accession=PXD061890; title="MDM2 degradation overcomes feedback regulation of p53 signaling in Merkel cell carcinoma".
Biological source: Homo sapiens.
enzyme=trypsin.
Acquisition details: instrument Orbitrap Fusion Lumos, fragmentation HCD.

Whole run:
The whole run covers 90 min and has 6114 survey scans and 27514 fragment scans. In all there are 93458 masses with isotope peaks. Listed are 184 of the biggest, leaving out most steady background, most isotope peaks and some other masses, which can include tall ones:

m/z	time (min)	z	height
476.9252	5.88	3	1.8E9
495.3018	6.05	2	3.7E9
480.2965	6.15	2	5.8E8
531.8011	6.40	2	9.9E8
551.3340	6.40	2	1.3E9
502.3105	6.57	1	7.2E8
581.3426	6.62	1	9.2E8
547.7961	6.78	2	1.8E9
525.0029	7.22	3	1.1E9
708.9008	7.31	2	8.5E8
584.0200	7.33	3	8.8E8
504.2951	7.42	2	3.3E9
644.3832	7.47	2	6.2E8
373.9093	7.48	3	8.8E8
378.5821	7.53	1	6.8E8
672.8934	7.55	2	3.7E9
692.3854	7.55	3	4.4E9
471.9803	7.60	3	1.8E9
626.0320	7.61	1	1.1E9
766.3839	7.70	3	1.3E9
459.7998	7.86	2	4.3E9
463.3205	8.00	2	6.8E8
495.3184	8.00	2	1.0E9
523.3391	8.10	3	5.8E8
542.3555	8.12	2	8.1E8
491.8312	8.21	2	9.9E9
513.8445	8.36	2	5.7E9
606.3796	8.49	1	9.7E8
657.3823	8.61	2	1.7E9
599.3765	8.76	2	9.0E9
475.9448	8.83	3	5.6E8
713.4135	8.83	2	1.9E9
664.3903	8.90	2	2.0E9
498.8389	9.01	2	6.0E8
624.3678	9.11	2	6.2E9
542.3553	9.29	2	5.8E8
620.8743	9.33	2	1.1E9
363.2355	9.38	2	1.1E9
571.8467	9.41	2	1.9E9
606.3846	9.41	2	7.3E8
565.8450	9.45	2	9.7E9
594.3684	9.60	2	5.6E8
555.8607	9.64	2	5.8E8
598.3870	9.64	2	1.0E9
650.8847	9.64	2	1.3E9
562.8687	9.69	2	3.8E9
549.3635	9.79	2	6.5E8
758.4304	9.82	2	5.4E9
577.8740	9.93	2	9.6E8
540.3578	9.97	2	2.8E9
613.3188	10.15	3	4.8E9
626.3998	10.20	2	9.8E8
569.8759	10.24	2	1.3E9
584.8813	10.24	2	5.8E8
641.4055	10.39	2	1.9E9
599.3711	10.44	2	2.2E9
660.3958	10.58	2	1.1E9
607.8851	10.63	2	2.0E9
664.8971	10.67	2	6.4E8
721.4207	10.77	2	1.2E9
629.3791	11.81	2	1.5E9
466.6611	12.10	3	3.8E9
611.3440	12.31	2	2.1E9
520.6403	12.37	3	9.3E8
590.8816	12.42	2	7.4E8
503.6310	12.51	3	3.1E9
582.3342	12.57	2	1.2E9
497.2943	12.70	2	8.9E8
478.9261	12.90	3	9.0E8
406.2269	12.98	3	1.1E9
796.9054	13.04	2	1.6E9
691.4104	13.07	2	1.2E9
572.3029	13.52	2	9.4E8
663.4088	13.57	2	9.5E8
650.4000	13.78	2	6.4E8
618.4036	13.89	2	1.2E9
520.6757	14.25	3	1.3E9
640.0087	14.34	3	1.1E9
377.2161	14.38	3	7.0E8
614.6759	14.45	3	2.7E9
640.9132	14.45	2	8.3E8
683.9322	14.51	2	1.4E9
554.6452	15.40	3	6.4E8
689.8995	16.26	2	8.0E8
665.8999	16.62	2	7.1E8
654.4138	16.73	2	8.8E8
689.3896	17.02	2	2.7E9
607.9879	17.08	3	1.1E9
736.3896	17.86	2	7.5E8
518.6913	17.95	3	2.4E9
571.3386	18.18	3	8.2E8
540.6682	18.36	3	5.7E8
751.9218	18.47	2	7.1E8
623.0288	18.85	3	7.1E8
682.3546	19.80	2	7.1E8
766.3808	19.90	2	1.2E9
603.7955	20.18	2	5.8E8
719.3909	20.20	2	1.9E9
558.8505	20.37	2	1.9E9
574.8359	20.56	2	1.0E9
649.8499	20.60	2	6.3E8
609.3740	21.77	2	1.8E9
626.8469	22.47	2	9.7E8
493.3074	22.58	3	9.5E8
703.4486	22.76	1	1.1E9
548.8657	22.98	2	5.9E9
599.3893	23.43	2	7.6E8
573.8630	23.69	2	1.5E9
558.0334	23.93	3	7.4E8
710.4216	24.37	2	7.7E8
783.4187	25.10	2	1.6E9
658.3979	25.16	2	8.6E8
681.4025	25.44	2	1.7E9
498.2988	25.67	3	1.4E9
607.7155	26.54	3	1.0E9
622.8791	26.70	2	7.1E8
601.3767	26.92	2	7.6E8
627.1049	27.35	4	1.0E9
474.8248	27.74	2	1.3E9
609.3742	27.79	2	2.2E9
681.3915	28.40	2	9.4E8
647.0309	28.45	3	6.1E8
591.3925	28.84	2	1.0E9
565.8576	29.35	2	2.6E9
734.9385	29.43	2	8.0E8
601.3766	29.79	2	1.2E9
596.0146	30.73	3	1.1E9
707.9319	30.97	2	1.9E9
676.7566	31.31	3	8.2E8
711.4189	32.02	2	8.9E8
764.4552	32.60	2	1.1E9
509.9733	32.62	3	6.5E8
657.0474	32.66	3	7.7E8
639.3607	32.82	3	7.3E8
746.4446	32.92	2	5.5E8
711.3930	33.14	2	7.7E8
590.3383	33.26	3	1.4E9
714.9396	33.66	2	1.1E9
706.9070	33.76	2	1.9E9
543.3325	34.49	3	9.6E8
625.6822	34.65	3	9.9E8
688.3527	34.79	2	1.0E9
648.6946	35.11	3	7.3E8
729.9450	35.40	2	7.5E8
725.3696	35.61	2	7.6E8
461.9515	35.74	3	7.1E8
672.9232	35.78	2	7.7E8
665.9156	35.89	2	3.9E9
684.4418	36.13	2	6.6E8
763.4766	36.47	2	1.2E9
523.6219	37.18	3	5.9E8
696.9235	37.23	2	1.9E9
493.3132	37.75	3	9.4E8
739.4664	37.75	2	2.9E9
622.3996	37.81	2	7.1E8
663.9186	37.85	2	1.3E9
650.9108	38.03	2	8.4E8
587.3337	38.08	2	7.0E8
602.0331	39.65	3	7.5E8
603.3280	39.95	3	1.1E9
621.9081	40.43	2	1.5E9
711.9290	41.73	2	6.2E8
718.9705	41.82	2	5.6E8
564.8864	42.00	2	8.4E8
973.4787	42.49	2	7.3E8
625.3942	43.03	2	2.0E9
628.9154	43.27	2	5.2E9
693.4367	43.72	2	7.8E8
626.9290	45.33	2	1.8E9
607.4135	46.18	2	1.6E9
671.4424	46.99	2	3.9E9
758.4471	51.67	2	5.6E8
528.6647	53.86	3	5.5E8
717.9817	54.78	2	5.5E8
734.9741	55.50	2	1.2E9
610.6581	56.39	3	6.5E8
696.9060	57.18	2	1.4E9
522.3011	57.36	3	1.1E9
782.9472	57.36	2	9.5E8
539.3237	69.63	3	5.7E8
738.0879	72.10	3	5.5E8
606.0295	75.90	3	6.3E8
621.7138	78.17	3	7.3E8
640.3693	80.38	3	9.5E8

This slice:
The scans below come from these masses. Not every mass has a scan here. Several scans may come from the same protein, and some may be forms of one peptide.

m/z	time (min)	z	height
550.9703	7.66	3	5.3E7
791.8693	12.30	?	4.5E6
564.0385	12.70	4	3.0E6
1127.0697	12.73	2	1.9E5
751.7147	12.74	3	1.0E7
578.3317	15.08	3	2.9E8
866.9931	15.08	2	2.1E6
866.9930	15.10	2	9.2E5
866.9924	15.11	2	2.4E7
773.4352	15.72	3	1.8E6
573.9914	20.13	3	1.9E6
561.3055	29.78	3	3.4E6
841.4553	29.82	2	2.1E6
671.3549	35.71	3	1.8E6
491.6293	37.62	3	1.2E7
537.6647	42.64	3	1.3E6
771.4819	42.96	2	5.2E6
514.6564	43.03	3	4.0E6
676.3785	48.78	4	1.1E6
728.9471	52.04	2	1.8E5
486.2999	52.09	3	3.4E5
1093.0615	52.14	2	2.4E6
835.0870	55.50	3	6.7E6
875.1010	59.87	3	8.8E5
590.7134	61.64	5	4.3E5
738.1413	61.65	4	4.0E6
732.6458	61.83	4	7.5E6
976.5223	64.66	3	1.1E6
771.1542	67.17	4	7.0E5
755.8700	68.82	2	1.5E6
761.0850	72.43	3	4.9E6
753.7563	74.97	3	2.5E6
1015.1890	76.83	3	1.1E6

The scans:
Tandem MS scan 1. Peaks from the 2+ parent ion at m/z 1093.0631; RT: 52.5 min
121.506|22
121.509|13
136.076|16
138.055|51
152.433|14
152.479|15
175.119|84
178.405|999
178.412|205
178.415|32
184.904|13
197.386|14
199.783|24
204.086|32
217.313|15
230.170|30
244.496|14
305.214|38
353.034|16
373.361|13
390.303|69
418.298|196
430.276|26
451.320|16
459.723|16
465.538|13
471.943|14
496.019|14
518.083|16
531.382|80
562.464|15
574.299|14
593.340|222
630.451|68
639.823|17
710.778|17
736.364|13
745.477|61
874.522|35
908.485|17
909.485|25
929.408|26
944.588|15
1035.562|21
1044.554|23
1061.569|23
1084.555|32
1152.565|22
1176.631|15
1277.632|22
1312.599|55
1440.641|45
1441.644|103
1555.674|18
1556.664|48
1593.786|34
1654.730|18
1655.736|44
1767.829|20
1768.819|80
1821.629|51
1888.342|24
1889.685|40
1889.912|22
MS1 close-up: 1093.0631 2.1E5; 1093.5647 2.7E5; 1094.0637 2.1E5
Matched peaks: {"Imm-Y": 136.076, "y1": 175.119, "intact tag": 305.214, "a1": 390.303, "b1": 418.298, "y4": 430.276, "b2": 531.382, "y5": 593.340, "b3": 630.451, "b4": 745.477, "b5": 874.522, "y8": 908.485, "precursor-17^2": 1084.555, "b8": 1277.632, "y12": 1440.641, "y13": 1555.674, "y14": 1654.730, "y15": 1767.829}
Potential peptides:
* [TMTpro]-ILVDEC[Carbamidomethyl]NEVTDYAIAR: 99%
Protein: DNA replication licensing factor MCM6 (MCM6, Q14566)

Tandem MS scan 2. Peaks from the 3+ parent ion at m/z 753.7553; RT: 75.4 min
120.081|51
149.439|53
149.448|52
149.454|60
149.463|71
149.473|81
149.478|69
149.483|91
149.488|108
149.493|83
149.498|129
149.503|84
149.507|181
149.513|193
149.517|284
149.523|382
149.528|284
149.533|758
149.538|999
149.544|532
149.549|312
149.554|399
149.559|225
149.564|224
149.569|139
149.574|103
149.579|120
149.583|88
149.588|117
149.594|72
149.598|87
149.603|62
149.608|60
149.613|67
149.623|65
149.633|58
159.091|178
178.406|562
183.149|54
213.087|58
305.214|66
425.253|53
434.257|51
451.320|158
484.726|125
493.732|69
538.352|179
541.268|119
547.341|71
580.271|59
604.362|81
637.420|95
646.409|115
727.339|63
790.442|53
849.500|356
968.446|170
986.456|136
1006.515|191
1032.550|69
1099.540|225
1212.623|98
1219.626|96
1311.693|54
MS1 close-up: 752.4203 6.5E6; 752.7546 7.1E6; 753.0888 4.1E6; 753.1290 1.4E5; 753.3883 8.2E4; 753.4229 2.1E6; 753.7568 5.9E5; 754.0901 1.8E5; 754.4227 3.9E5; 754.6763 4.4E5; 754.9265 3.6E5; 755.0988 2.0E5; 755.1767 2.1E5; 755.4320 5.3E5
Matched peaks: {"Imm-F": 120.081, "intact tag": 305.214, "y5^2": 425.253, "y1": 451.320, "y2": 538.352, "b2": 580.271, "y3": 637.420, "b3": 727.339, "y5": 849.500, "b6-18": 968.446, "b6": 986.456, "b7": 1099.540, "b8": 1212.623, "b9": 1311.693}
Potential peptides:
* [TMTpro]-C[Carbamidomethyl]DFTGTLIVVPDVSK[TMTpro]: 99%
Protein: DNA replication licensing factor MCM6 (MCM6, Q14566)

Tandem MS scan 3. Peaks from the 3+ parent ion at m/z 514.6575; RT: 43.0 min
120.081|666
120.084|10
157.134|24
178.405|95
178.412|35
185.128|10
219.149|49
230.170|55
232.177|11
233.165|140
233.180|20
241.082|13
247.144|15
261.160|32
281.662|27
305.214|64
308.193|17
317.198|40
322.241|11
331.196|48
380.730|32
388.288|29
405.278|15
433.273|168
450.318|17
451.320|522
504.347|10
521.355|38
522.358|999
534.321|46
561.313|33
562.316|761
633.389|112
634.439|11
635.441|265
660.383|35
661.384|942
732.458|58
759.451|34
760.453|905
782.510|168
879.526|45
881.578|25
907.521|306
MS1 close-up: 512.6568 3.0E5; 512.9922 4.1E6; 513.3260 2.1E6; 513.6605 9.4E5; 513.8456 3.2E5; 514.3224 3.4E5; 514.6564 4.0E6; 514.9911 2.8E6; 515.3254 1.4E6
Matched peaks: {"Imm-F": 120.081, "int. LA-28": 157.134, "int. LA": 185.128, "int. VF-28": 219.149, "int. FL-28": 233.165, "int. VF": 247.144, "int. FL": 261.160, "intact tag": 305.214, "a1": 405.278, "b1": 433.273, "y1": 451.320, "y2-18": 504.347, "y2": 522.358, "a2": 534.321, "b2": 562.316, "a3": 633.389, "y3": 635.441, "b3": 661.384, "a4": 732.458, "b4": 760.453, "y4": 782.510, "a5": 879.526, "y5": 881.578, "b5": 907.521}
Potential peptides:
* [TMTpro]-QEVVFLAK[TMTpro]: 99%
Protein: Tax1-binding protein 1 (TAX1BP1, Q86VP1)

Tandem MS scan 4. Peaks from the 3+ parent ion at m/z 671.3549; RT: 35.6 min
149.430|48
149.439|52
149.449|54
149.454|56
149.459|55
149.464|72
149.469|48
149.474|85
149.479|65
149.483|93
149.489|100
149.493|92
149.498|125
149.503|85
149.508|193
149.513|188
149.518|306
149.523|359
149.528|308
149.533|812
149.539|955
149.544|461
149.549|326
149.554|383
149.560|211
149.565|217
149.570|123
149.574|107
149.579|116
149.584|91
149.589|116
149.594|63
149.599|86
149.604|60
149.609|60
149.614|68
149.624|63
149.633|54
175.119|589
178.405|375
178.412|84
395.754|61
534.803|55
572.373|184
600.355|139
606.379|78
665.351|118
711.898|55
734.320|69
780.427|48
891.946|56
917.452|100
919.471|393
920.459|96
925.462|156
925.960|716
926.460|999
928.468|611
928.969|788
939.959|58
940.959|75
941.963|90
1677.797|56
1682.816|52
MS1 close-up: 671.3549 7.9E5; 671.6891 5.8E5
Matched peaks: no ion series assigned
Potential peptides: none found

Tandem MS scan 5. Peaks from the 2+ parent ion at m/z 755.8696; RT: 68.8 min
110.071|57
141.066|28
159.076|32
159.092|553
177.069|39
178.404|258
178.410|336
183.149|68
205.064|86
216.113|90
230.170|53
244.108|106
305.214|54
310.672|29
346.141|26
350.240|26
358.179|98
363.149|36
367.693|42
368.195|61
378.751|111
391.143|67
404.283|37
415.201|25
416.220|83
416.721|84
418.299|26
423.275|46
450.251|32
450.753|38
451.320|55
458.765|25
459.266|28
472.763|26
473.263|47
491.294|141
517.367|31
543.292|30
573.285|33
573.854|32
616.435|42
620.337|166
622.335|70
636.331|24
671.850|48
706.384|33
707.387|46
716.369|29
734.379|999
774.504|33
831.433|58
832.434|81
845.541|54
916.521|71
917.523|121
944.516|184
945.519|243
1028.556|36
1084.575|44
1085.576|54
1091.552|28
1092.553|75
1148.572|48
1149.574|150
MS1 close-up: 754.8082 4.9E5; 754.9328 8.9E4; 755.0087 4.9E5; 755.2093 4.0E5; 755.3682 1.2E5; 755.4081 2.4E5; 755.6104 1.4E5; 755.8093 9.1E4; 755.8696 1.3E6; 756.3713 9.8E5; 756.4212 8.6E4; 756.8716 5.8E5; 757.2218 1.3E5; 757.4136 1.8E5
Matched peaks: {"y2-18": 159.076, "Imm-W": 159.092, "intact tag": 305.214, "int. PLM[Oxidation]": 358.179, "int. M[Oxidation]GW": 391.143, "int. PLM[Oxidation]G": 415.201, "b1": 491.294, "b2": 620.337, "a3": 706.384, "b3-18": 716.369, "b3": 734.379, "b4": 831.433, "a5": 916.521, "b5": 944.516, "b7-64": 1084.575, "b7-64 M+1": 1085.576, "b6": 1091.552, "b7": 1148.572}
Potential peptides:
* [TMTpro]-WENPLM[Oxidation]GWAS: 99%
Protein: NADH dehydrogenase [ubiquinone] iron-sulfur protein 4, mitochondrial (NDUFS4, O43181)

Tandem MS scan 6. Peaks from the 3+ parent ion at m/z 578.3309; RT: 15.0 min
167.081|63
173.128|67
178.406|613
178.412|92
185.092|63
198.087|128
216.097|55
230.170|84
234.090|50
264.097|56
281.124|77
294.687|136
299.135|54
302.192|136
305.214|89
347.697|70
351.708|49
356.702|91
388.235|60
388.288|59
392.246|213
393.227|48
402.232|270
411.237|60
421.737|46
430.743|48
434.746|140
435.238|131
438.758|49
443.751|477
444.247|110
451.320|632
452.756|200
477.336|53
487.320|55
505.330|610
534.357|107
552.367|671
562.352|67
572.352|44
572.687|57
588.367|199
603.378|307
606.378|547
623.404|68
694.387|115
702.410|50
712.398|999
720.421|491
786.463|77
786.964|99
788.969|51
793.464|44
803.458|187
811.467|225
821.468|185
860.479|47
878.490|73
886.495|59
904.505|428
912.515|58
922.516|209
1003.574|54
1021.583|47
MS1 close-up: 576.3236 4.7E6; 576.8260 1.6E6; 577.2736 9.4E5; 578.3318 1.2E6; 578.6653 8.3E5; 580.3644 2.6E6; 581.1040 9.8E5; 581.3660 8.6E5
Matched peaks: {"int. TN-18": 198.087, "int. TN": 216.097, "intact tag": 305.214, "y3-18^2": 347.697, "y3^2": 356.702, "b1": 392.246, "y1": 451.320, "a2": 477.336, "b2-18": 487.320, "b2": 505.330, "y2-18": 534.357, "y2": 552.367, "b3-18": 588.367, "b3": 606.378, "y3-18": 694.387, "b4-18": 702.410, "y3": 712.398, "b4": 720.421, "b5-18": 803.458, "y4": 811.467, "b5": 821.468, "b6-18": 904.505, "y5": 912.515, "b6": 922.516, "b7-18": 1003.574, "b7": 1021.583}
Potential peptides:
* [TMTpro]-SITNTTVC[Carbamidomethyl]TK[TMTpro]: 99%
Protein: Splicing factor 1 (SF1, Q15637)

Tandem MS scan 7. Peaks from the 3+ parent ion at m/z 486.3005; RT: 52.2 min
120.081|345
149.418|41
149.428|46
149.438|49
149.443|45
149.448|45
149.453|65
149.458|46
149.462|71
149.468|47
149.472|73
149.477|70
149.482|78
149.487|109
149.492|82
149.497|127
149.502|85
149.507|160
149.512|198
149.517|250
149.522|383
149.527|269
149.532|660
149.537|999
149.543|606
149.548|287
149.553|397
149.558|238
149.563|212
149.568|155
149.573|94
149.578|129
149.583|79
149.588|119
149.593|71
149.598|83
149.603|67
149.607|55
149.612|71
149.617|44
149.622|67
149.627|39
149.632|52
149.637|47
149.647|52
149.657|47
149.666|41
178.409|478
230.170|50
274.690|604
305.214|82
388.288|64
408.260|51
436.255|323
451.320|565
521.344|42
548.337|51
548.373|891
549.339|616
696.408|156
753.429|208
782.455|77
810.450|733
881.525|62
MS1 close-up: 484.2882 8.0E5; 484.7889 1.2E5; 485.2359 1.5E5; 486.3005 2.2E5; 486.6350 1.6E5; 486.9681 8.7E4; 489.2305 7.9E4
Matched peaks: {"Imm-F": 120.081, "y2^2": 274.690, "intact tag": 305.214, "a1": 408.260, "b1": 436.255, "y1": 451.320, "a2": 521.344, "y2": 548.373, "b2": 549.339, "b3": 696.408, "b4": 753.429, "a5": 782.455, "b5": 810.450}
Potential peptides:
* [TMTpro]-MLFGGVPK[TMTpro]: 99%
Protein: DNA replication licensing factor MCM6 (MCM6, Q14566)

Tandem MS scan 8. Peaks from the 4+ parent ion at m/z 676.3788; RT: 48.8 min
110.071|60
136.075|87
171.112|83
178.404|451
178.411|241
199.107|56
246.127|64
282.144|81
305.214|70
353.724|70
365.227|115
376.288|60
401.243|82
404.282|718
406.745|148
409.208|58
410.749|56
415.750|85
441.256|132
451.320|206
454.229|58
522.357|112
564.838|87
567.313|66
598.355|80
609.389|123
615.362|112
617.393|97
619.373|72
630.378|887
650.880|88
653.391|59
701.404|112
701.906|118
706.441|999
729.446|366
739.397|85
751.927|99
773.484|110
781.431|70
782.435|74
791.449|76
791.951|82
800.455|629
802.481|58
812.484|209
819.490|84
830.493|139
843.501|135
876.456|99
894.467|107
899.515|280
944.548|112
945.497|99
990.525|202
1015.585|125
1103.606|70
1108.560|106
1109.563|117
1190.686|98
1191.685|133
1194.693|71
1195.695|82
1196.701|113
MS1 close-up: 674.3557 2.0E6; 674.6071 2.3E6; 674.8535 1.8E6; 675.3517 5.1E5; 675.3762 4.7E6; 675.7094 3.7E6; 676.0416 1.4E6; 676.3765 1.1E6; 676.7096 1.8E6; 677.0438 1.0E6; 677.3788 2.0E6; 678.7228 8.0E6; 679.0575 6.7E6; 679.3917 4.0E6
Matched peaks: {"Imm-H": 110.071, "int. PT-28": 171.112, "int. PT": 199.107, "intact tag": 305.214, "y4^2": 353.724, "a1": 376.288, "b1": 404.282, "y1": 451.320, "y2": 522.357, "y8^2": 564.838, "y3": 609.389, "y9^2": 615.362, "b3": 630.378, "y10^2": 650.880, "y11^2": 701.404, "y11^2 M+1": 701.906, "y4": 706.441, "b4": 729.446, "y12^2": 751.927, "y13-18^2": 791.449, "y13-18^2 M+1": 791.951, "y13^2": 800.455, "b5-18": 812.484, "b5": 830.493, "y5": 843.501, "y6": 944.548, "b6": 990.525, "y7": 1015.585, "b7": 1103.606}
Potential peptides:
* [TMTpro]-VPEVTC[Carbamidomethyl]IPTTATLATHPSAK[TMTpro]: 99%
Protein: Zinc fingers and homeoboxes protein 3 (ZHX3, Q9H4I2)

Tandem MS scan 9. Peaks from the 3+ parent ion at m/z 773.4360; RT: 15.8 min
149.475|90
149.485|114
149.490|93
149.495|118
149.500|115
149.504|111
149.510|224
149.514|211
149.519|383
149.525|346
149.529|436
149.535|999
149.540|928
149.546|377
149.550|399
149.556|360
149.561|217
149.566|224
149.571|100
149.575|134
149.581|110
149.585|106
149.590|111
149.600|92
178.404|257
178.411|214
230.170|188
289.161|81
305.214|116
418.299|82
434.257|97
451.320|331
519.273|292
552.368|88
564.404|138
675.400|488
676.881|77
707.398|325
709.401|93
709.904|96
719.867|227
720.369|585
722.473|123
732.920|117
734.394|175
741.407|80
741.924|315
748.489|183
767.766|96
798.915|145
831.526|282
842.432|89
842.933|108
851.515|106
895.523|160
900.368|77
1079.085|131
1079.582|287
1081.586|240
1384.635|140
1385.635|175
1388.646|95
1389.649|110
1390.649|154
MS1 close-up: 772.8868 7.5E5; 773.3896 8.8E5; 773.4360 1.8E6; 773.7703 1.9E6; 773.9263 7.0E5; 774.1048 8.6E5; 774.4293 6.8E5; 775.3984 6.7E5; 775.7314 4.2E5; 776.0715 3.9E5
Matched peaks: {"intact tag": 305.214, "y1": 451.320, "y2": 564.404, "b6^2": 676.881, "y4": 722.473, "b7^2": 734.394, "precursor-17^3": 767.766, "b8^2": 798.915, "b9^2": 842.432, "b9^2 M+1": 842.933, "y5": 851.515}
Potential peptides:
* [TMTpro]-K[TMTpro]VEEEEDESALK[TMTpro]: 90%
Protein: DNA replication licensing factor MCM6 (MCM6, Q14566)

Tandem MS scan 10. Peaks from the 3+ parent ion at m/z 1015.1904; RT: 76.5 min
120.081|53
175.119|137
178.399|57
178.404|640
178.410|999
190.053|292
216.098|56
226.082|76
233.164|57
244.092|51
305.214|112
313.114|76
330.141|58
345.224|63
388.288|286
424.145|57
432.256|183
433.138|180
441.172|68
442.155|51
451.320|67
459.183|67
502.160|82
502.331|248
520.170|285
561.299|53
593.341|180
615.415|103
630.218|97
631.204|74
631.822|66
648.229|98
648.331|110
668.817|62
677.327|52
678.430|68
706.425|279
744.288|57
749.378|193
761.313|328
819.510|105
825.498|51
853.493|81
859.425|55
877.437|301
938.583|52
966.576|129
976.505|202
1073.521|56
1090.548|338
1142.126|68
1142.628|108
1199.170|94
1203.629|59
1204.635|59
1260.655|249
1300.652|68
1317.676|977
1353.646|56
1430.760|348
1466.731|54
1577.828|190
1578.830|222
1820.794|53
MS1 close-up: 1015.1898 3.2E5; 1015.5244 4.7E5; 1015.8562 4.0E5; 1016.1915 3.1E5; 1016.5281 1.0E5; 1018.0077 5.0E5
Matched peaks: {"Imm-F": 120.081, "y1": 175.119, "b1": 190.053, "int. SQ": 216.098, "int. EN-18": 226.082, "int. EN": 244.092, "intact tag": 305.214, "int. NSQ": 330.141, "y3": 345.224, "y4": 432.256, "b3": 433.138, "int. ENSQ": 459.183, "b4-18": 502.160, "b4": 520.170, "y5": 561.299, "int. C[Carbamidomethyl]K[TMTpro]": 593.341, "b5-18": 630.218, "b5-17": 631.204, "b5": 648.229, "y6": 648.331, "b8-17^2": 668.817, "b8^2": 677.327, "int. LC[Carbamidomethyl]K[TMTpro]": 706.425, "b6-17": 744.288, "y7": 749.378, "b6": 761.313, "int. LC[Carbamidomethyl]K[TMTpro]L": 819.510, "int. C[Carbamidomethyl]K[TMTpro]LF": 853.493, "y8-18": 859.425, "y8": 877.437, "y9": 976.505, "y10-17": 1073.521, "y10": 1090.548, "y18^2": 1142.126, "y18^2 M+1": 1142.628, "y11": 1203.629, "y11 M+1": 1204.635, "y12": 1260.655, "y13-17": 1300.652, "y13": 1317.676, "b8": 1353.646, "y14": 1430.760, "b9": 1466.731, "y15": 1577.828, "y15 M+1": 1578.830}
Potential peptides:
* [Acetyl]-M[Oxidation]ENSQLC[Carbamidomethyl]K[TMTpro]LFIGGLNVQTSESGLR: 99%
Protein: Heterogeneous nuclear ribonucleoprotein A0 (HNRNPA0, Q13151)

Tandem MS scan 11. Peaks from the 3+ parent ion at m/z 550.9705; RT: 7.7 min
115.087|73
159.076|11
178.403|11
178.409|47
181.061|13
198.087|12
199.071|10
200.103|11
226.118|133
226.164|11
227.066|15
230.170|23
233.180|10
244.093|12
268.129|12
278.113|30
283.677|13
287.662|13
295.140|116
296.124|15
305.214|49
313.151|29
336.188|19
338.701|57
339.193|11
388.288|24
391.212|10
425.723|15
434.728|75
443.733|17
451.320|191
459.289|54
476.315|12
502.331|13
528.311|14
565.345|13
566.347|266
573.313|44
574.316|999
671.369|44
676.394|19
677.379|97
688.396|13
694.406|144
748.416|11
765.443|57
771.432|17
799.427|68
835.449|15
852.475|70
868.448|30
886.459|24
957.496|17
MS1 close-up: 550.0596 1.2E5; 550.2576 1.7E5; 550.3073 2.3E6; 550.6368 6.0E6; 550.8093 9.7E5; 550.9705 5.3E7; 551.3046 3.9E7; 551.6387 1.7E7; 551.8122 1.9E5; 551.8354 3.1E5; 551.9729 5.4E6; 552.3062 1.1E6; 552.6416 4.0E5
Matched peaks: {"int. SA": 159.076, "int. AQ": 200.103, "int. PQ": 226.118, "y1^2": 226.164, "int. QD": 244.093, "y2^2": 283.677, "int. PQS-18": 295.140, "intact tag": 305.214, "int. PQS": 313.151, "y3-18^2": 338.701, "y3-17^2": 339.193, "y1": 451.320, "b2": 459.289, "y2": 566.347, "b3": 574.316, "b4": 671.369, "y3-18": 676.394, "y3-17": 677.379, "y3": 694.406, "y4-17": 748.416, "y4": 765.443, "a5": 771.432, "b5": 799.427, "y5-17": 835.449, "y5": 852.475, "b6-18": 868.448, "b6": 886.459, "b7": 957.496}
Potential peptides:
* [TMTpro]-PGDPQSAQDK[TMTpro]: 99%
Protein: Splicing factor 1 (SF1, Q15637)

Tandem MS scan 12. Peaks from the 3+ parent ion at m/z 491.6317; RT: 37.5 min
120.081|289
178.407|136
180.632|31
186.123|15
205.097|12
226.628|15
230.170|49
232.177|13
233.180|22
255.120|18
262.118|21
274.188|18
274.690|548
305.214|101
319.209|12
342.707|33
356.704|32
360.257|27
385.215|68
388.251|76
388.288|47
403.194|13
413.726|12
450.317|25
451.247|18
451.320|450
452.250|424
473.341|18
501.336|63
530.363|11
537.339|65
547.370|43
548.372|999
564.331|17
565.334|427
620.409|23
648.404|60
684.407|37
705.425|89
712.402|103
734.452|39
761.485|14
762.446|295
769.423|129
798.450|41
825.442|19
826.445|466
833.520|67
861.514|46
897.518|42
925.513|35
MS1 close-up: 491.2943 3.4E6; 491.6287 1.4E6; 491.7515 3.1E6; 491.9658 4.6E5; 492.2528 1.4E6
Compared with scan 7, this peptide measures about 15.99 Da heavier. Shared peaks include that scan's y1, y2 and y2^2. Moved by the same mass: scan 7's b1 to 452.250, b2 to 565.334, b3 to 712.402, b4 to 769.423, b5 to 826.445.
Matched peaks: {"Imm-F": 120.081, "int. FG": 205.097, "int. FGG": 262.118, "y2^2": 274.690, "intact tag": 305.214, "y1": 451.320, "b1": 452.250, "b2-64": 501.336, "y2-18": 530.363, "a2": 537.339, "y2": 548.372, "b2": 565.334, "b3-64": 648.404, "a3": 684.407, "b4-64": 705.425, "b3": 712.402, "y5": 761.485, "b5-64": 762.446, "b4": 769.423, "a5": 798.450, "b5": 826.445, "b6-64": 861.514, "a6": 897.518, "b6": 925.513}
Potential peptides:
* [TMTpro]-M[Oxidation]LFGGVPK[TMTpro]: 99%
Protein: DNA replication licensing factor MCM6 (MCM6, Q14566)

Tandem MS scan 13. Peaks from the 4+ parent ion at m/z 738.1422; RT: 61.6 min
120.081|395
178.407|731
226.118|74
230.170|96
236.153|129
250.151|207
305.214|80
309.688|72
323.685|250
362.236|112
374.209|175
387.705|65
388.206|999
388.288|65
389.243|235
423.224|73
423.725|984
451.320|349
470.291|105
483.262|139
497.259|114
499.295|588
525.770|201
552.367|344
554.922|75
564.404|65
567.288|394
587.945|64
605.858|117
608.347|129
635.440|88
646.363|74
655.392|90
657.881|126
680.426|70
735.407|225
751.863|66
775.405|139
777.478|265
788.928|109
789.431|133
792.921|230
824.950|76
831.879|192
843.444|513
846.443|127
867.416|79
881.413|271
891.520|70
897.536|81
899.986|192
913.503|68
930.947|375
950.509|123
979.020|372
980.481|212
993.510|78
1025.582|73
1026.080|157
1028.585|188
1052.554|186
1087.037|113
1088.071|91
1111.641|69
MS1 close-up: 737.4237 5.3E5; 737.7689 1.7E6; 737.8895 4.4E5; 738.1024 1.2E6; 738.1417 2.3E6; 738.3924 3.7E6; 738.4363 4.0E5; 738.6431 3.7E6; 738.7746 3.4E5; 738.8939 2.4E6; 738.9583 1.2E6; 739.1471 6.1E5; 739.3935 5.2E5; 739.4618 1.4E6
Matched peaks: {"Imm-F": 120.081, "int. PQ": 226.118, "b2^2": 250.151, "intact tag": 305.214, "b3^2": 323.685, "b1": 362.236, "b4^2": 388.206, "y4^2": 389.243, "b5^2": 423.725, "y1": 451.320, "b6^2": 497.259, "b2": 499.295, "b7^2": 525.770, "y2": 552.367, "b8-18^2": 567.288, "b3": 646.363, "y3": 680.426, "b11^2": 751.863, "b4": 775.405, "y4": 777.478, "y11^2": 792.921, "b12^2": 831.879, "y12^2": 843.444, "b5": 846.443, "b13^2": 881.413, "y5": 891.520, "y13^2": 899.986, "b14^2": 930.947, "y14^2": 950.509, "y15^2": 979.020, "b15^2": 980.481, "b6": 993.510, "y16^2": 1052.554, "b17^2": 1087.037, "y17^2": 1088.071}
Potential peptides:
* [TMTpro]-GHFEAFGTLTDC[Carbamidomethyl]VVVVNPQTK[TMTpro] with a sodium ion in place of a proton (+21.982 Da); the site is not settled: 90%
Protein: Heterogeneous nuclear ribonucleoprotein A0 (HNRNPA0, Q13151)

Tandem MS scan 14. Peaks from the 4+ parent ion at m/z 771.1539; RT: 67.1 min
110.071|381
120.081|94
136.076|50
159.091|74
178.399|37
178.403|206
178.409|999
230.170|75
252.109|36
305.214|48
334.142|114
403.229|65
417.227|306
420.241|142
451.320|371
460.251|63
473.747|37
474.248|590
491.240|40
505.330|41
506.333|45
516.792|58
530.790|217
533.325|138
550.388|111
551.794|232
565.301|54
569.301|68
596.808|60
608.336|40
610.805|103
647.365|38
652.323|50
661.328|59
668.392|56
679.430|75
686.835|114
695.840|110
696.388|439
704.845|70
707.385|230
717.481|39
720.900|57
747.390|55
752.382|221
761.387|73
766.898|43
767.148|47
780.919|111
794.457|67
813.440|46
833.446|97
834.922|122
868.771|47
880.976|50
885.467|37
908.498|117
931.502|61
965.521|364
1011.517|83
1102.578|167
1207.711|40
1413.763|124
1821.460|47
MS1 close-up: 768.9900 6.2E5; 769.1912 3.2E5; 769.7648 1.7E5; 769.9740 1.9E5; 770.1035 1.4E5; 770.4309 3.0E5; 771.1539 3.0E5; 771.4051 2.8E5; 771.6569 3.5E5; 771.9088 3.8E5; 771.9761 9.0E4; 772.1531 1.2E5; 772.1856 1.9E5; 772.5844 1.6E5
Matched peaks: {"Imm-H": 110.071, "Imm-F": 120.081, "Imm-Y": 136.076, "int. HN": 252.109, "intact tag": 305.214, "b4^2": 417.227, "b1": 420.241, "y1": 451.320, "b5^2": 474.248, "a2": 505.330, "b6^2": 530.790, "b2": 533.325, "y2": 550.388, "y7^2": 551.794, "y8^2": 608.336, "b7^2": 610.805, "b8-18^2": 652.323, "b8^2": 661.328, "a3": 668.392, "y3": 679.430, "b9-18^2": 695.840, "b3": 696.388, "b9^2": 704.845, "y10^2": 707.385, "b10-18^2": 752.382, "b10^2": 761.387, "precursor-17^4": 766.898, "precursor-17^4 M+1": 767.148, "y11^2": 780.919, "y4": 794.457, "b4": 833.446, "b11^2": 834.922, "y13^2": 880.976, "y5": 908.498, "y14^2": 931.502, "y6": 965.521, "y15^2": 1011.517, "y7": 1102.578, "y10": 1413.763}
Potential peptides:
* [TMTpro]-N[Deamidated]LYHNLC[Carbamidomethyl]TSLFPTIHGNDEVK[TMTpro]: 99%
Protein: DNA replication licensing factor MCM6 (MCM6, Q14566)

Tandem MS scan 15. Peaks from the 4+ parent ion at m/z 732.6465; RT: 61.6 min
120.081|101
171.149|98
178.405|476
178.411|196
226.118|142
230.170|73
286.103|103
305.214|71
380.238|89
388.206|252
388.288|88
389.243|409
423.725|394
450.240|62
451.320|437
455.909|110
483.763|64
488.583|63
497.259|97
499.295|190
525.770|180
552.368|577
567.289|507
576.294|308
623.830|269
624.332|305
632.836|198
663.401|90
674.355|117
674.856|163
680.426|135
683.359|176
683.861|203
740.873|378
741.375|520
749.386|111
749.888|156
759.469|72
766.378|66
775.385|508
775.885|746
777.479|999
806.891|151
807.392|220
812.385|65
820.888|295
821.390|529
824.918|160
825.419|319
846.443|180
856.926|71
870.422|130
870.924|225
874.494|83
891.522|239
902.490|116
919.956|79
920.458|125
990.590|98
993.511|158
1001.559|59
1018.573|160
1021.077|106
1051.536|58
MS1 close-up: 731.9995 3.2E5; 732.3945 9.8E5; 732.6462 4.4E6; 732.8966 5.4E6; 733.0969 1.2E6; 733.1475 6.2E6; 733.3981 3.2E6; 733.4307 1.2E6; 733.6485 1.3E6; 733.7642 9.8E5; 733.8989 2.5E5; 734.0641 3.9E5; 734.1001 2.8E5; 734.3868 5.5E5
Relative to scan 13, the neutral mass is about 21.98 Da lighter. Recurring here: scan 13's b6^2, b7^2, y1, y2, y3, y4, y4^2 and y5. Moved by the same mass, divided by the ion's charge: scan 13's b11^2 to 740.873, b12^2 to 820.888, b13^2 to 870.422, b14^2 to 919.956.
Matched peaks: {"Imm-F": 120.081, "int. PQ": 226.118, "intact tag": 305.214, "y4-18^2": 380.238, "b4^2": 388.206, "y4^2": 389.243, "b5^2": 423.725, "y1": 451.320, "b6^2": 497.259, "b2": 499.295, "b7^2": 525.770, "y2": 552.368, "b8-18^2": 567.289, "b8^2": 576.294, "b9-18^2": 623.830, "b9-18^2 M+1": 624.332, "b9^2": 632.836, "y3-17": 663.401, "b10-18^2": 674.355, "b10-18^2 M+1": 674.856, "y3": 680.426, "b10^2": 683.359, "b10^2 M+1": 683.861, "b11^2": 740.873, "b11^2 M+1": 741.375, "y4-18": 759.469, "y4": 777.479, "b12^2": 820.888, "b12^2 M+1": 821.390, "b5": 846.443, "b13^2": 870.422, "b13^2 M+1": 870.924, "y5-17": 874.494, "y5": 891.522, "b14^2": 919.956, "b14^2 M+1": 920.458, "y6": 990.590, "b6": 993.511}
Potential peptides:
* [TMTpro]-GHFEAFGTLTDC[Carbamidomethyl]VVVVNPQTK[TMTpro]: 99%
Protein: Heterogeneous nuclear ribonucleoprotein A0 (HNRNPA0, Q13151)

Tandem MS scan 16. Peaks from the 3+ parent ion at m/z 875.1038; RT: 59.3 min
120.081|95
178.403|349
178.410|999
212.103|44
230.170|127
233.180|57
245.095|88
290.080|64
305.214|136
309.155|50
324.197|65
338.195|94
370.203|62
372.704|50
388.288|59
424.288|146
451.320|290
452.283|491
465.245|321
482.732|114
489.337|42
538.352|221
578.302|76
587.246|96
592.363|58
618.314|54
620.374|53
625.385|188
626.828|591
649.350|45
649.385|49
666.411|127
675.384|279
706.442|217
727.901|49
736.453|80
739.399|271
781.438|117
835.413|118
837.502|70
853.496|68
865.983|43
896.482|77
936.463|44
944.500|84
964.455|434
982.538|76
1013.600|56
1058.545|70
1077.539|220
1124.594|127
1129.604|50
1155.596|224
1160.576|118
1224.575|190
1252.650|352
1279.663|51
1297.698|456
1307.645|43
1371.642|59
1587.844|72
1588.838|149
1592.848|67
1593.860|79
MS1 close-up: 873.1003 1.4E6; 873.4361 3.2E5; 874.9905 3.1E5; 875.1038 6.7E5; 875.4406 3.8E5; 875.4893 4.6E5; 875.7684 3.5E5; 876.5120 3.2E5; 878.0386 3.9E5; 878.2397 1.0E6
Matched peaks: {"Imm-F": 120.081, "int. PN": 212.103, "int. C[Carbamidomethyl]E": 290.080, "intact tag": 305.214, "int. PPN": 309.155, "y1": 451.320, "b1": 465.245, "y2": 538.352, "y7^2": 578.302, "int. PPNYD": 587.246, "y8-17^2": 618.314, "y8^2": 626.828, "y3-17": 649.385, "y3": 666.411, "b3": 675.384, "y4": 781.438, "b4": 835.413, "a5": 936.463, "y5": 944.500, "b5": 964.455, "y6": 1058.545, "b6": 1077.539, "y7": 1155.596, "b7-64": 1160.576, "b7": 1224.575, "y8": 1252.650, "b8-64": 1307.645, "b8": 1371.642}
Potential peptides:
* [TMTpro]-C[Carbamidomethyl]PLC[Carbamidomethyl]ELM[Oxidation]FPPNYDQSK[TMTpro]: 99%
Protein: Tax1-binding protein 1 (TAX1BP1, Q86VP1)
Probably co-isolated: [TMTpro]-FPAFELDSSK[TMTpro], 2+, precursor 874.99. Ions: b3 620.374, y3 625.385, y5 853.496, b5 896.482, y6 982.538, b7 1124.594, y7 1129.604, y9 1297.698

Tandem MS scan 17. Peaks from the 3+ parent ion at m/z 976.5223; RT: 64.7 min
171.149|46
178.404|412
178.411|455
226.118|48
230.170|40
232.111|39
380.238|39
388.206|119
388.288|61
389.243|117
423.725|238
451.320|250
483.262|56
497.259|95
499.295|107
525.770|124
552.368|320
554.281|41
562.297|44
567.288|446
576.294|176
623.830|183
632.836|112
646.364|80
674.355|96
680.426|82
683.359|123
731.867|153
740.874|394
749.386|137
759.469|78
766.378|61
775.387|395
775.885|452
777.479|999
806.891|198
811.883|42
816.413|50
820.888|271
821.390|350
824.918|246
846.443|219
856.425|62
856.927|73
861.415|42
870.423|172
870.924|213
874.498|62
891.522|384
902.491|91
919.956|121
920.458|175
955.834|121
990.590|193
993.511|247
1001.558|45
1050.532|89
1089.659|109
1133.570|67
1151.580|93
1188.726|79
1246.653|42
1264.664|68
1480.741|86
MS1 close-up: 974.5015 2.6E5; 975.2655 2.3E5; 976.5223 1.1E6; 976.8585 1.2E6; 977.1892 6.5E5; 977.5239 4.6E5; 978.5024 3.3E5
The same neutral mass as scan 15, at another charge, but 3 min later. The peaks in common include that scan's b14^2, y1, y2, y3, y4, y4^2, y5 and y6.
Matched peaks: {"int. PQ": 226.118, "y4-18^2": 380.238, "b4^2": 388.206, "y4^2": 389.243, "b5^2": 423.725, "y1": 451.320, "b6^2": 497.259, "b2": 499.295, "b7^2": 525.770, "y2": 552.368, "b8-18^2": 567.288, "b8^2": 576.294, "b9-18^2": 623.830, "b9^2": 632.836, "b3": 646.364, "b10-18^2": 674.355, "y3": 680.426, "b10^2": 683.359, "b11-18^2": 731.867, "b11^2": 740.874, "y4-18": 759.469, "y4": 777.479, "b12-18^2": 811.883, "b12^2": 820.888, "b12^2 M+1": 821.390, "b5": 846.443, "b13-18^2": 861.415, "b13^2": 870.423, "b13^2 M+1": 870.924, "y5-17": 874.498, "y5": 891.522, "b14^2": 919.956, "b14^2 M+1": 920.458, "y6": 990.590, "b6": 993.511, "b7": 1050.532, "y7": 1089.659, "b8-18": 1133.570, "b8": 1151.580, "y8": 1188.726, "b9-18": 1246.653, "b9": 1264.664, "b11": 1480.741}
Potential peptides:
* [TMTpro]-GHFEAFGTLTDC[Carbamidomethyl]VVVVNPQTK[TMTpro]: 99%
Protein: Heterogeneous nuclear ribonucleoprotein A0 (HNRNPA0, Q13151)

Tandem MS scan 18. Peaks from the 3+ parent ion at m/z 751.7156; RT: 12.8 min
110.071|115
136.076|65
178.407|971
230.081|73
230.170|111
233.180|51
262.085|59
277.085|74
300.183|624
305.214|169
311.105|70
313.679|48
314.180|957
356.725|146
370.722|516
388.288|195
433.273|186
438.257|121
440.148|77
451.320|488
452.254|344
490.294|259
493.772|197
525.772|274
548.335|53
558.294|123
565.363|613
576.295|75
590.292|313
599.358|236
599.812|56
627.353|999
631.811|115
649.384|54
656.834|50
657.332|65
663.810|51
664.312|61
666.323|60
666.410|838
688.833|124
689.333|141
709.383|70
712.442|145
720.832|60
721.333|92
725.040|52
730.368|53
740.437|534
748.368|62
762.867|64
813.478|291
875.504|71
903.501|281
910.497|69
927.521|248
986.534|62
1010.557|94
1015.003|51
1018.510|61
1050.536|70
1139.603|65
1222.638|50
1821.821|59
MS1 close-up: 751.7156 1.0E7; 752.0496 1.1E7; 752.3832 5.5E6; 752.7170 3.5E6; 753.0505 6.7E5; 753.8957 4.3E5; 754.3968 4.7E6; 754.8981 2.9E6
Matched peaks: {"Imm-H": 110.071, "Imm-Y": 136.076, "int. M[Oxidation]N": 262.085, "int. M[Oxidation]E": 277.085, "intact tag": 305.214, "int. YM[Oxidation]": 311.105, "b3^2": 314.180, "b4^2": 370.722, "b1": 433.273, "int. YM[Oxidation]E": 440.148, "y1": 451.320, "b5^2": 452.254, "b2": 490.294, "b6^2": 525.772, "y2-17": 548.335, "y2": 565.363, "b7^2": 590.292, "a3": 599.358, "b3": 627.353, "y3-17": 649.384, "b8^2": 663.810, "b8^2 M+1": 664.312, "y3": 666.410, "a4": 712.442, "b9^2": 720.832, "b9^2 M+1": 721.333, "b4": 740.437, "y4": 813.478, "a5": 875.504, "b5": 903.501, "y5-17": 910.497, "y5": 927.521, "b6-64": 986.534, "y6-64": 1010.557, "b6": 1050.536, "y7-64": 1139.603}
Potential peptides:
* [TMTpro]-QGHIYM[Oxidation]EM[Oxidation]NFTNK[TMTpro]: 99%
Protein: AP-2 complex subunit beta (AP2B1, P63010)

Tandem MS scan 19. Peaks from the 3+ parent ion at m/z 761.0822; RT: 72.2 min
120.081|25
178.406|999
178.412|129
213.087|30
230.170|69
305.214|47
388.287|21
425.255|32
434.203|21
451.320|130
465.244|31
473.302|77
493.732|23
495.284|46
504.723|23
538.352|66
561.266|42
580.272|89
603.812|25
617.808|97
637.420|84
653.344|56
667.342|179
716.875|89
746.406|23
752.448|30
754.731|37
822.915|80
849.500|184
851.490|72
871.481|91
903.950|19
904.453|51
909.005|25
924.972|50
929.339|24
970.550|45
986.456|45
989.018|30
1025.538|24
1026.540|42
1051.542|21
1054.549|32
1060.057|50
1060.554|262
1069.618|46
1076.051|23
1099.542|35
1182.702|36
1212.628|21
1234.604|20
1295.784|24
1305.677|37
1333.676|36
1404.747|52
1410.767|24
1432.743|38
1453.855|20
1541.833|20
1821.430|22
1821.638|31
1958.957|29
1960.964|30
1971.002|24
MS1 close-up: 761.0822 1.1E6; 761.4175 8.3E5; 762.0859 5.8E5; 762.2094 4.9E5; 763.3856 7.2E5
Matched peaks: no ion series assigned
Potential peptides: unidentified

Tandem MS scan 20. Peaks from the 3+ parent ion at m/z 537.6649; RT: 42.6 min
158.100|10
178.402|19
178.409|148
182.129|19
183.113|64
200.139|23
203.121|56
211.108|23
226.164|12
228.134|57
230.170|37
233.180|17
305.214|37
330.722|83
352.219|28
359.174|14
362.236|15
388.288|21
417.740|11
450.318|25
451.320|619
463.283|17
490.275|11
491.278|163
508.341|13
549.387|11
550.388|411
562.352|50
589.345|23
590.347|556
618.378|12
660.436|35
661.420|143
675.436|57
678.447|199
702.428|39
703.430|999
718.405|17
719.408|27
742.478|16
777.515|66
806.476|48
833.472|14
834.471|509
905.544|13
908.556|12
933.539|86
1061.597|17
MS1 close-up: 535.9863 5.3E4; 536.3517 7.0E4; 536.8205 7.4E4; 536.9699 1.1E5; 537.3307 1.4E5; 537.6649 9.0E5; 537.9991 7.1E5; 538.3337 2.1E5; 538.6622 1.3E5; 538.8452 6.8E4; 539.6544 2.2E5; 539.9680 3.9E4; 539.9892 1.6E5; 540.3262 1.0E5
Matched peaks: {"int. VQ-28": 200.139, "y1^2": 226.164, "int. VQ": 228.134, "intact tag": 305.214, "int. MVQ": 359.174, "b1": 362.236, "y1": 451.320, "a2": 463.283, "b2": 491.278, "y2": 550.388, "a3": 562.352, "b3": 590.347, "y3-18": 660.436, "y3-17": 661.420, "a4": 675.436, "y3": 678.447, "b4": 703.430, "y4": 777.515, "a5": 806.476, "b5": 834.471, "a6": 905.544, "y5": 908.556, "b6": 933.539, "b7": 1061.597}
Potential peptides:
* [TMTpro]-GEVLMVQVK[TMTpro]: 99%
Protein: TAR DNA-binding protein 43 (TARDBP, Q13148)

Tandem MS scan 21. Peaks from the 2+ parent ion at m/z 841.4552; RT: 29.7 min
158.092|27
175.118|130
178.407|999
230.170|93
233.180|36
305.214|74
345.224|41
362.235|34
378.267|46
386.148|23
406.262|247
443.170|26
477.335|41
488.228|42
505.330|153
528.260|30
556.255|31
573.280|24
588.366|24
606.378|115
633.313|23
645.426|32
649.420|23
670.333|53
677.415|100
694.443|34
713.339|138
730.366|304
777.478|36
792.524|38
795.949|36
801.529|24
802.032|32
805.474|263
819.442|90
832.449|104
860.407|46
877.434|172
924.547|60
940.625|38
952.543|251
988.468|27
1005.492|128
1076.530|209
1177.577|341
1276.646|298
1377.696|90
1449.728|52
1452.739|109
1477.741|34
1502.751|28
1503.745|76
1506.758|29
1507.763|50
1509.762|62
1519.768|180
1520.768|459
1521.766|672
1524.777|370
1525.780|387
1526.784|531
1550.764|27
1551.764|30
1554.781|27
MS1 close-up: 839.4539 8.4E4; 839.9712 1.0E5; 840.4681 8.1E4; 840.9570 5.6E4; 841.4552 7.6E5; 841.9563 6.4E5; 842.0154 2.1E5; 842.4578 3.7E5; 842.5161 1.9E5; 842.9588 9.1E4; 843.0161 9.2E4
Matched peaks: {"y1-17": 158.092, "y1": 175.118, "intact tag": 305.214, "y3": 345.224, "a1": 378.267, "int. PGAC[Carbamidomethyl]": 386.148, "b1": 406.262, "int. PGAC[Carbamidomethyl]G": 443.170, "a2": 477.335, "y4-17": 488.228, "b2": 505.330, "int. PGAC[Carbamidomethyl]GL": 556.255, "b3-18": 588.366, "b3": 606.378, "y6": 633.313, "a4": 649.420, "b4": 677.415, "y7-17": 713.339, "y7": 730.366, "a5": 777.478, "b5": 805.474, "precursor-18^2": 832.449, "y8-17": 860.407, "y8": 877.434, "a6": 924.547, "b6": 952.543, "y9-17": 988.468, "y9": 1005.492, "y10": 1076.530, "y11": 1177.577, "y12": 1276.646}
Potential peptides:
* [TMTpro]-TVTAQFPGAC[Carbamidomethyl]GLR: 99%
Protein: TAR DNA-binding protein 43 (TARDBP, Q13148)

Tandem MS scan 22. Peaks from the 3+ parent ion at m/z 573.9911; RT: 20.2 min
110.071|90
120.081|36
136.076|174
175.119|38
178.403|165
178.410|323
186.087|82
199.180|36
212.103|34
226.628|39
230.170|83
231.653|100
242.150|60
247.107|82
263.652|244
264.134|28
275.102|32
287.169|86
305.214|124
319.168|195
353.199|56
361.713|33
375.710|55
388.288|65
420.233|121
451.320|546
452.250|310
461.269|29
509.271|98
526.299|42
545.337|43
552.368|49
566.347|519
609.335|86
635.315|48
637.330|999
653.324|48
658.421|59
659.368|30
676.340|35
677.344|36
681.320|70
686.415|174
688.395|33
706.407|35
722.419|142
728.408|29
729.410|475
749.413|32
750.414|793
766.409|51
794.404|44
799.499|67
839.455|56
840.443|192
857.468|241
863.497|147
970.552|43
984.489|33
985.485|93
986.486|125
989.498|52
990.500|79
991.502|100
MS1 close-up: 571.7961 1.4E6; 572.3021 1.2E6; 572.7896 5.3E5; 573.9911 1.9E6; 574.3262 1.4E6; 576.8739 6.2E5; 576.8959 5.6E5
Matched peaks: {"Imm-Y": 136.076, "int. GQ": 186.087, "int. QI": 242.150, "intact tag": 305.214, "y4-18^2": 420.233, "y1": 451.320, "b1": 452.250, "b2": 509.271, "y2": 566.347, "a3": 609.335, "b3": 637.330, "b4-64": 686.415, "a4": 722.419, "y3": 729.410, "b4": 750.414, "b5-64": 799.499, "y4-18": 839.455, "y4-17": 840.443, "y4": 857.468, "b5": 863.497, "y5": 970.552}
Potential peptides:
* [TMTpro]-M[Oxidation]GQIIQYDK[TMTpro]: 99%
Protein: Probable E3 ubiquitin-protein ligase HERC4 (HERC4, Q5GLZ8)

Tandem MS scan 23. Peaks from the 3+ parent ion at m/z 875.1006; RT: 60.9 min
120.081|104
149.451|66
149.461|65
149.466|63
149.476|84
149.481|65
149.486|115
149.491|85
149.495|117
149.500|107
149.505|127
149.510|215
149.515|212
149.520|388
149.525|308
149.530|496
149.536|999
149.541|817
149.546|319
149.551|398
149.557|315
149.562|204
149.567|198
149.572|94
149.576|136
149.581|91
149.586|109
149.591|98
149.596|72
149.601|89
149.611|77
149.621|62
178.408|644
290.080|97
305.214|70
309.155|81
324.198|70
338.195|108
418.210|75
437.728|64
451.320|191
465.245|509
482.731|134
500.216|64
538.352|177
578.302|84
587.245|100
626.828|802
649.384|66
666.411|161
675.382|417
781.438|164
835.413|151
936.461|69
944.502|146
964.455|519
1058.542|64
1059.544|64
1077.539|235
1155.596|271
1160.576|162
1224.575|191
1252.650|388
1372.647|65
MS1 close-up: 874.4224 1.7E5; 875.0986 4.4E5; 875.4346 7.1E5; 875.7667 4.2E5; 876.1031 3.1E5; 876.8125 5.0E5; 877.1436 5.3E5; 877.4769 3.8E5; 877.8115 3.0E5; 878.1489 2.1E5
Same precursor as scan 16, but 2 min later. Recurring here: scan 16's y3, y4, y5, y6, y7, y7^2, y8 and y8^2.
Matched peaks: {"Imm-F": 120.081, "intact tag": 305.214, "int. PPN": 309.155, "y1": 451.320, "b1": 465.245, "int. PLC[Carbamidomethyl]E": 500.216, "y2": 538.352, "y7^2": 578.302, "int. PPNYD": 587.245, "y8^2": 626.828, "y3-17": 649.384, "y3": 666.411, "b3": 675.382, "y4": 781.438, "b4": 835.413, "a5": 936.461, "y5": 944.502, "b5": 964.455, "y6": 1058.542, "y6 M+1": 1059.544, "b6": 1077.539, "y7": 1155.596, "b7-64": 1160.576, "b7": 1224.575, "y8": 1252.650}
Potential peptides:
* [TMTpro]-C[Carbamidomethyl]PLC[Carbamidomethyl]ELM[Oxidation]FPPNYDQSK[TMTpro]: 99%
Protein: Tax1-binding protein 1 (TAX1BP1, Q86VP1)

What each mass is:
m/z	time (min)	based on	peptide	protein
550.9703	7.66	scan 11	[TMTpro]-PGDPQSAQDK[TMTpro]	SF1
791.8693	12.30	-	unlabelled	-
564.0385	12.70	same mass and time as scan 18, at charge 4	[TMTpro]-QGHIYM[Oxidation]EM[Oxidation]NFTNK[TMTpro]	AP2B1
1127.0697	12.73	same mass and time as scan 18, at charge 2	[TMTpro]-QGHIYM[Oxidation]EM[Oxidation]NFTNK[TMTpro]	AP2B1
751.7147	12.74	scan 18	[TMTpro]-QGHIYM[Oxidation]EM[Oxidation]NFTNK[TMTpro]	AP2B1
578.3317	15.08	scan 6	[TMTpro]-SITNTTVC[Carbamidomethyl]TK[TMTpro]	SF1
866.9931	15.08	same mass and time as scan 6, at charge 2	[TMTpro]-SITNTTVC[Carbamidomethyl]TK[TMTpro]	SF1
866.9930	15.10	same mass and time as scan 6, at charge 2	[TMTpro]-SITNTTVC[Carbamidomethyl]TK[TMTpro]	SF1
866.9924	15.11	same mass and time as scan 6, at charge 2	[TMTpro]-SITNTTVC[Carbamidomethyl]TK[TMTpro]	SF1
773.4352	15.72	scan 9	[TMTpro]-K[TMTpro]VEEEEDESALK[TMTpro]	MCM6
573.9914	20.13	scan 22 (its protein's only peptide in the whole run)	[TMTpro]-M[Oxidation]GQIIQYDK[TMTpro]	HERC4 (rests on one peptide)
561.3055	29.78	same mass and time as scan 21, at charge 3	[TMTpro]-TVTAQFPGAC[Carbamidomethyl]GLR	TARDBP
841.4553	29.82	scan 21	[TMTpro]-TVTAQFPGAC[Carbamidomethyl]GLR	TARDBP
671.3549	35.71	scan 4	unlabelled	-
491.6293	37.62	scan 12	[TMTpro]-M[Oxidation]LFGGVPK[TMTpro]	MCM6
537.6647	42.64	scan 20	[TMTpro]-GEVLMVQVK[TMTpro]	TARDBP
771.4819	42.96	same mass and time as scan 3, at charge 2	[TMTpro]-QEVVFLAK[TMTpro]	TAX1BP1
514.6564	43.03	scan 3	[TMTpro]-QEVVFLAK[TMTpro]	TAX1BP1
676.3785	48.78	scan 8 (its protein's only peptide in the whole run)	[TMTpro]-VPEVTC[Carbamidomethyl]IPTTATLATHPSAK[TMTpro]	ZHX3 (rests on one peptide)
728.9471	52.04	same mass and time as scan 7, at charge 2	[TMTpro]-MLFGGVPK[TMTpro]	MCM6
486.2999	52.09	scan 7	[TMTpro]-MLFGGVPK[TMTpro]	MCM6
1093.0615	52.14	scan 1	[TMTpro]-ILVDEC[Carbamidomethyl]NEVTDYAIAR	MCM6
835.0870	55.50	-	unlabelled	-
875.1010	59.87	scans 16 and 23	[TMTpro]-C[Carbamidomethyl]PLC[Carbamidomethyl]ELM[Oxidation]FPPNYDQSK[TMTpro]	TAX1BP1
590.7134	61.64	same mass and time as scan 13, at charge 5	[TMTpro]-GHFEAFGTLTDC[Carbamidomethyl]VVVVNPQTK[TMTpro] plus a sodium ion in place of a proton (+21.982 Da), site not determined	HNRNPA0
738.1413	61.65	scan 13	[TMTpro]-GHFEAFGTLTDC[Carbamidomethyl]VVVVNPQTK[TMTpro] with a sodium ion in place of a proton (+21.982 Da) (unlocalised)	HNRNPA0
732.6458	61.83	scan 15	[TMTpro]-GHFEAFGTLTDC[Carbamidomethyl]VVVVNPQTK[TMTpro]	HNRNPA0
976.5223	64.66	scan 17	[TMTpro]-GHFEAFGTLTDC[Carbamidomethyl]VVVVNPQTK[TMTpro]	HNRNPA0
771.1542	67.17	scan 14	[TMTpro]-N[Deamidated]LYHNLC[Carbamidomethyl]TSLFPTIHGNDEVK[TMTpro]	MCM6
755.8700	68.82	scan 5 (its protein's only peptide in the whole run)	[TMTpro]-WENPLM[Oxidation]GWAS	NDUFS4 (rests on one peptide)
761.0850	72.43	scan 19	unlabelled	-
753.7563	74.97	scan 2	[TMTpro]-C[Carbamidomethyl]DFTGTLIVVPDVSK[TMTpro]	MCM6
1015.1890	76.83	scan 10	[Acetyl]-M[Oxidation]ENSQLC[Carbamidomethyl]K[TMTpro]LFIGGLNVQTSESGLR	HNRNPA0

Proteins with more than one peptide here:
- Scans 1, 2, 7, 9, 12 and 14: 5 peptides of DNA replication licensing factor MCM6 (MCM6, Q14566). These scans cover residues 242-256, 345-365, 371-378, 535-550 and 733-744 of its 821 residues.
- Scans 3, 16 and 23: 2 peptides of Tax1-binding protein 1 (TAX1BP1, Q86VP1). These scans cover residues 368-375 and 730-745 of its 789 residues.
- Scans 6 and 11: 2 peptides of Splicing factor 1 (SF1, Q15637). These scans cover residues 272-281 and 297-306 of its 639 residues.
- Scans 10, 13, 15 and 17: 2 peptides of Heterogeneous nuclear ribonucleoprotein A0 (HNRNPA0, Q13151). These scans cover residues 1-45 of its 305 residues.
- Scans 20 and 21: 2 peptides of TAR DNA-binding protein 43 (TARDBP, Q13148). These scans cover residues 30-42 and 128-136 of its 414 residues.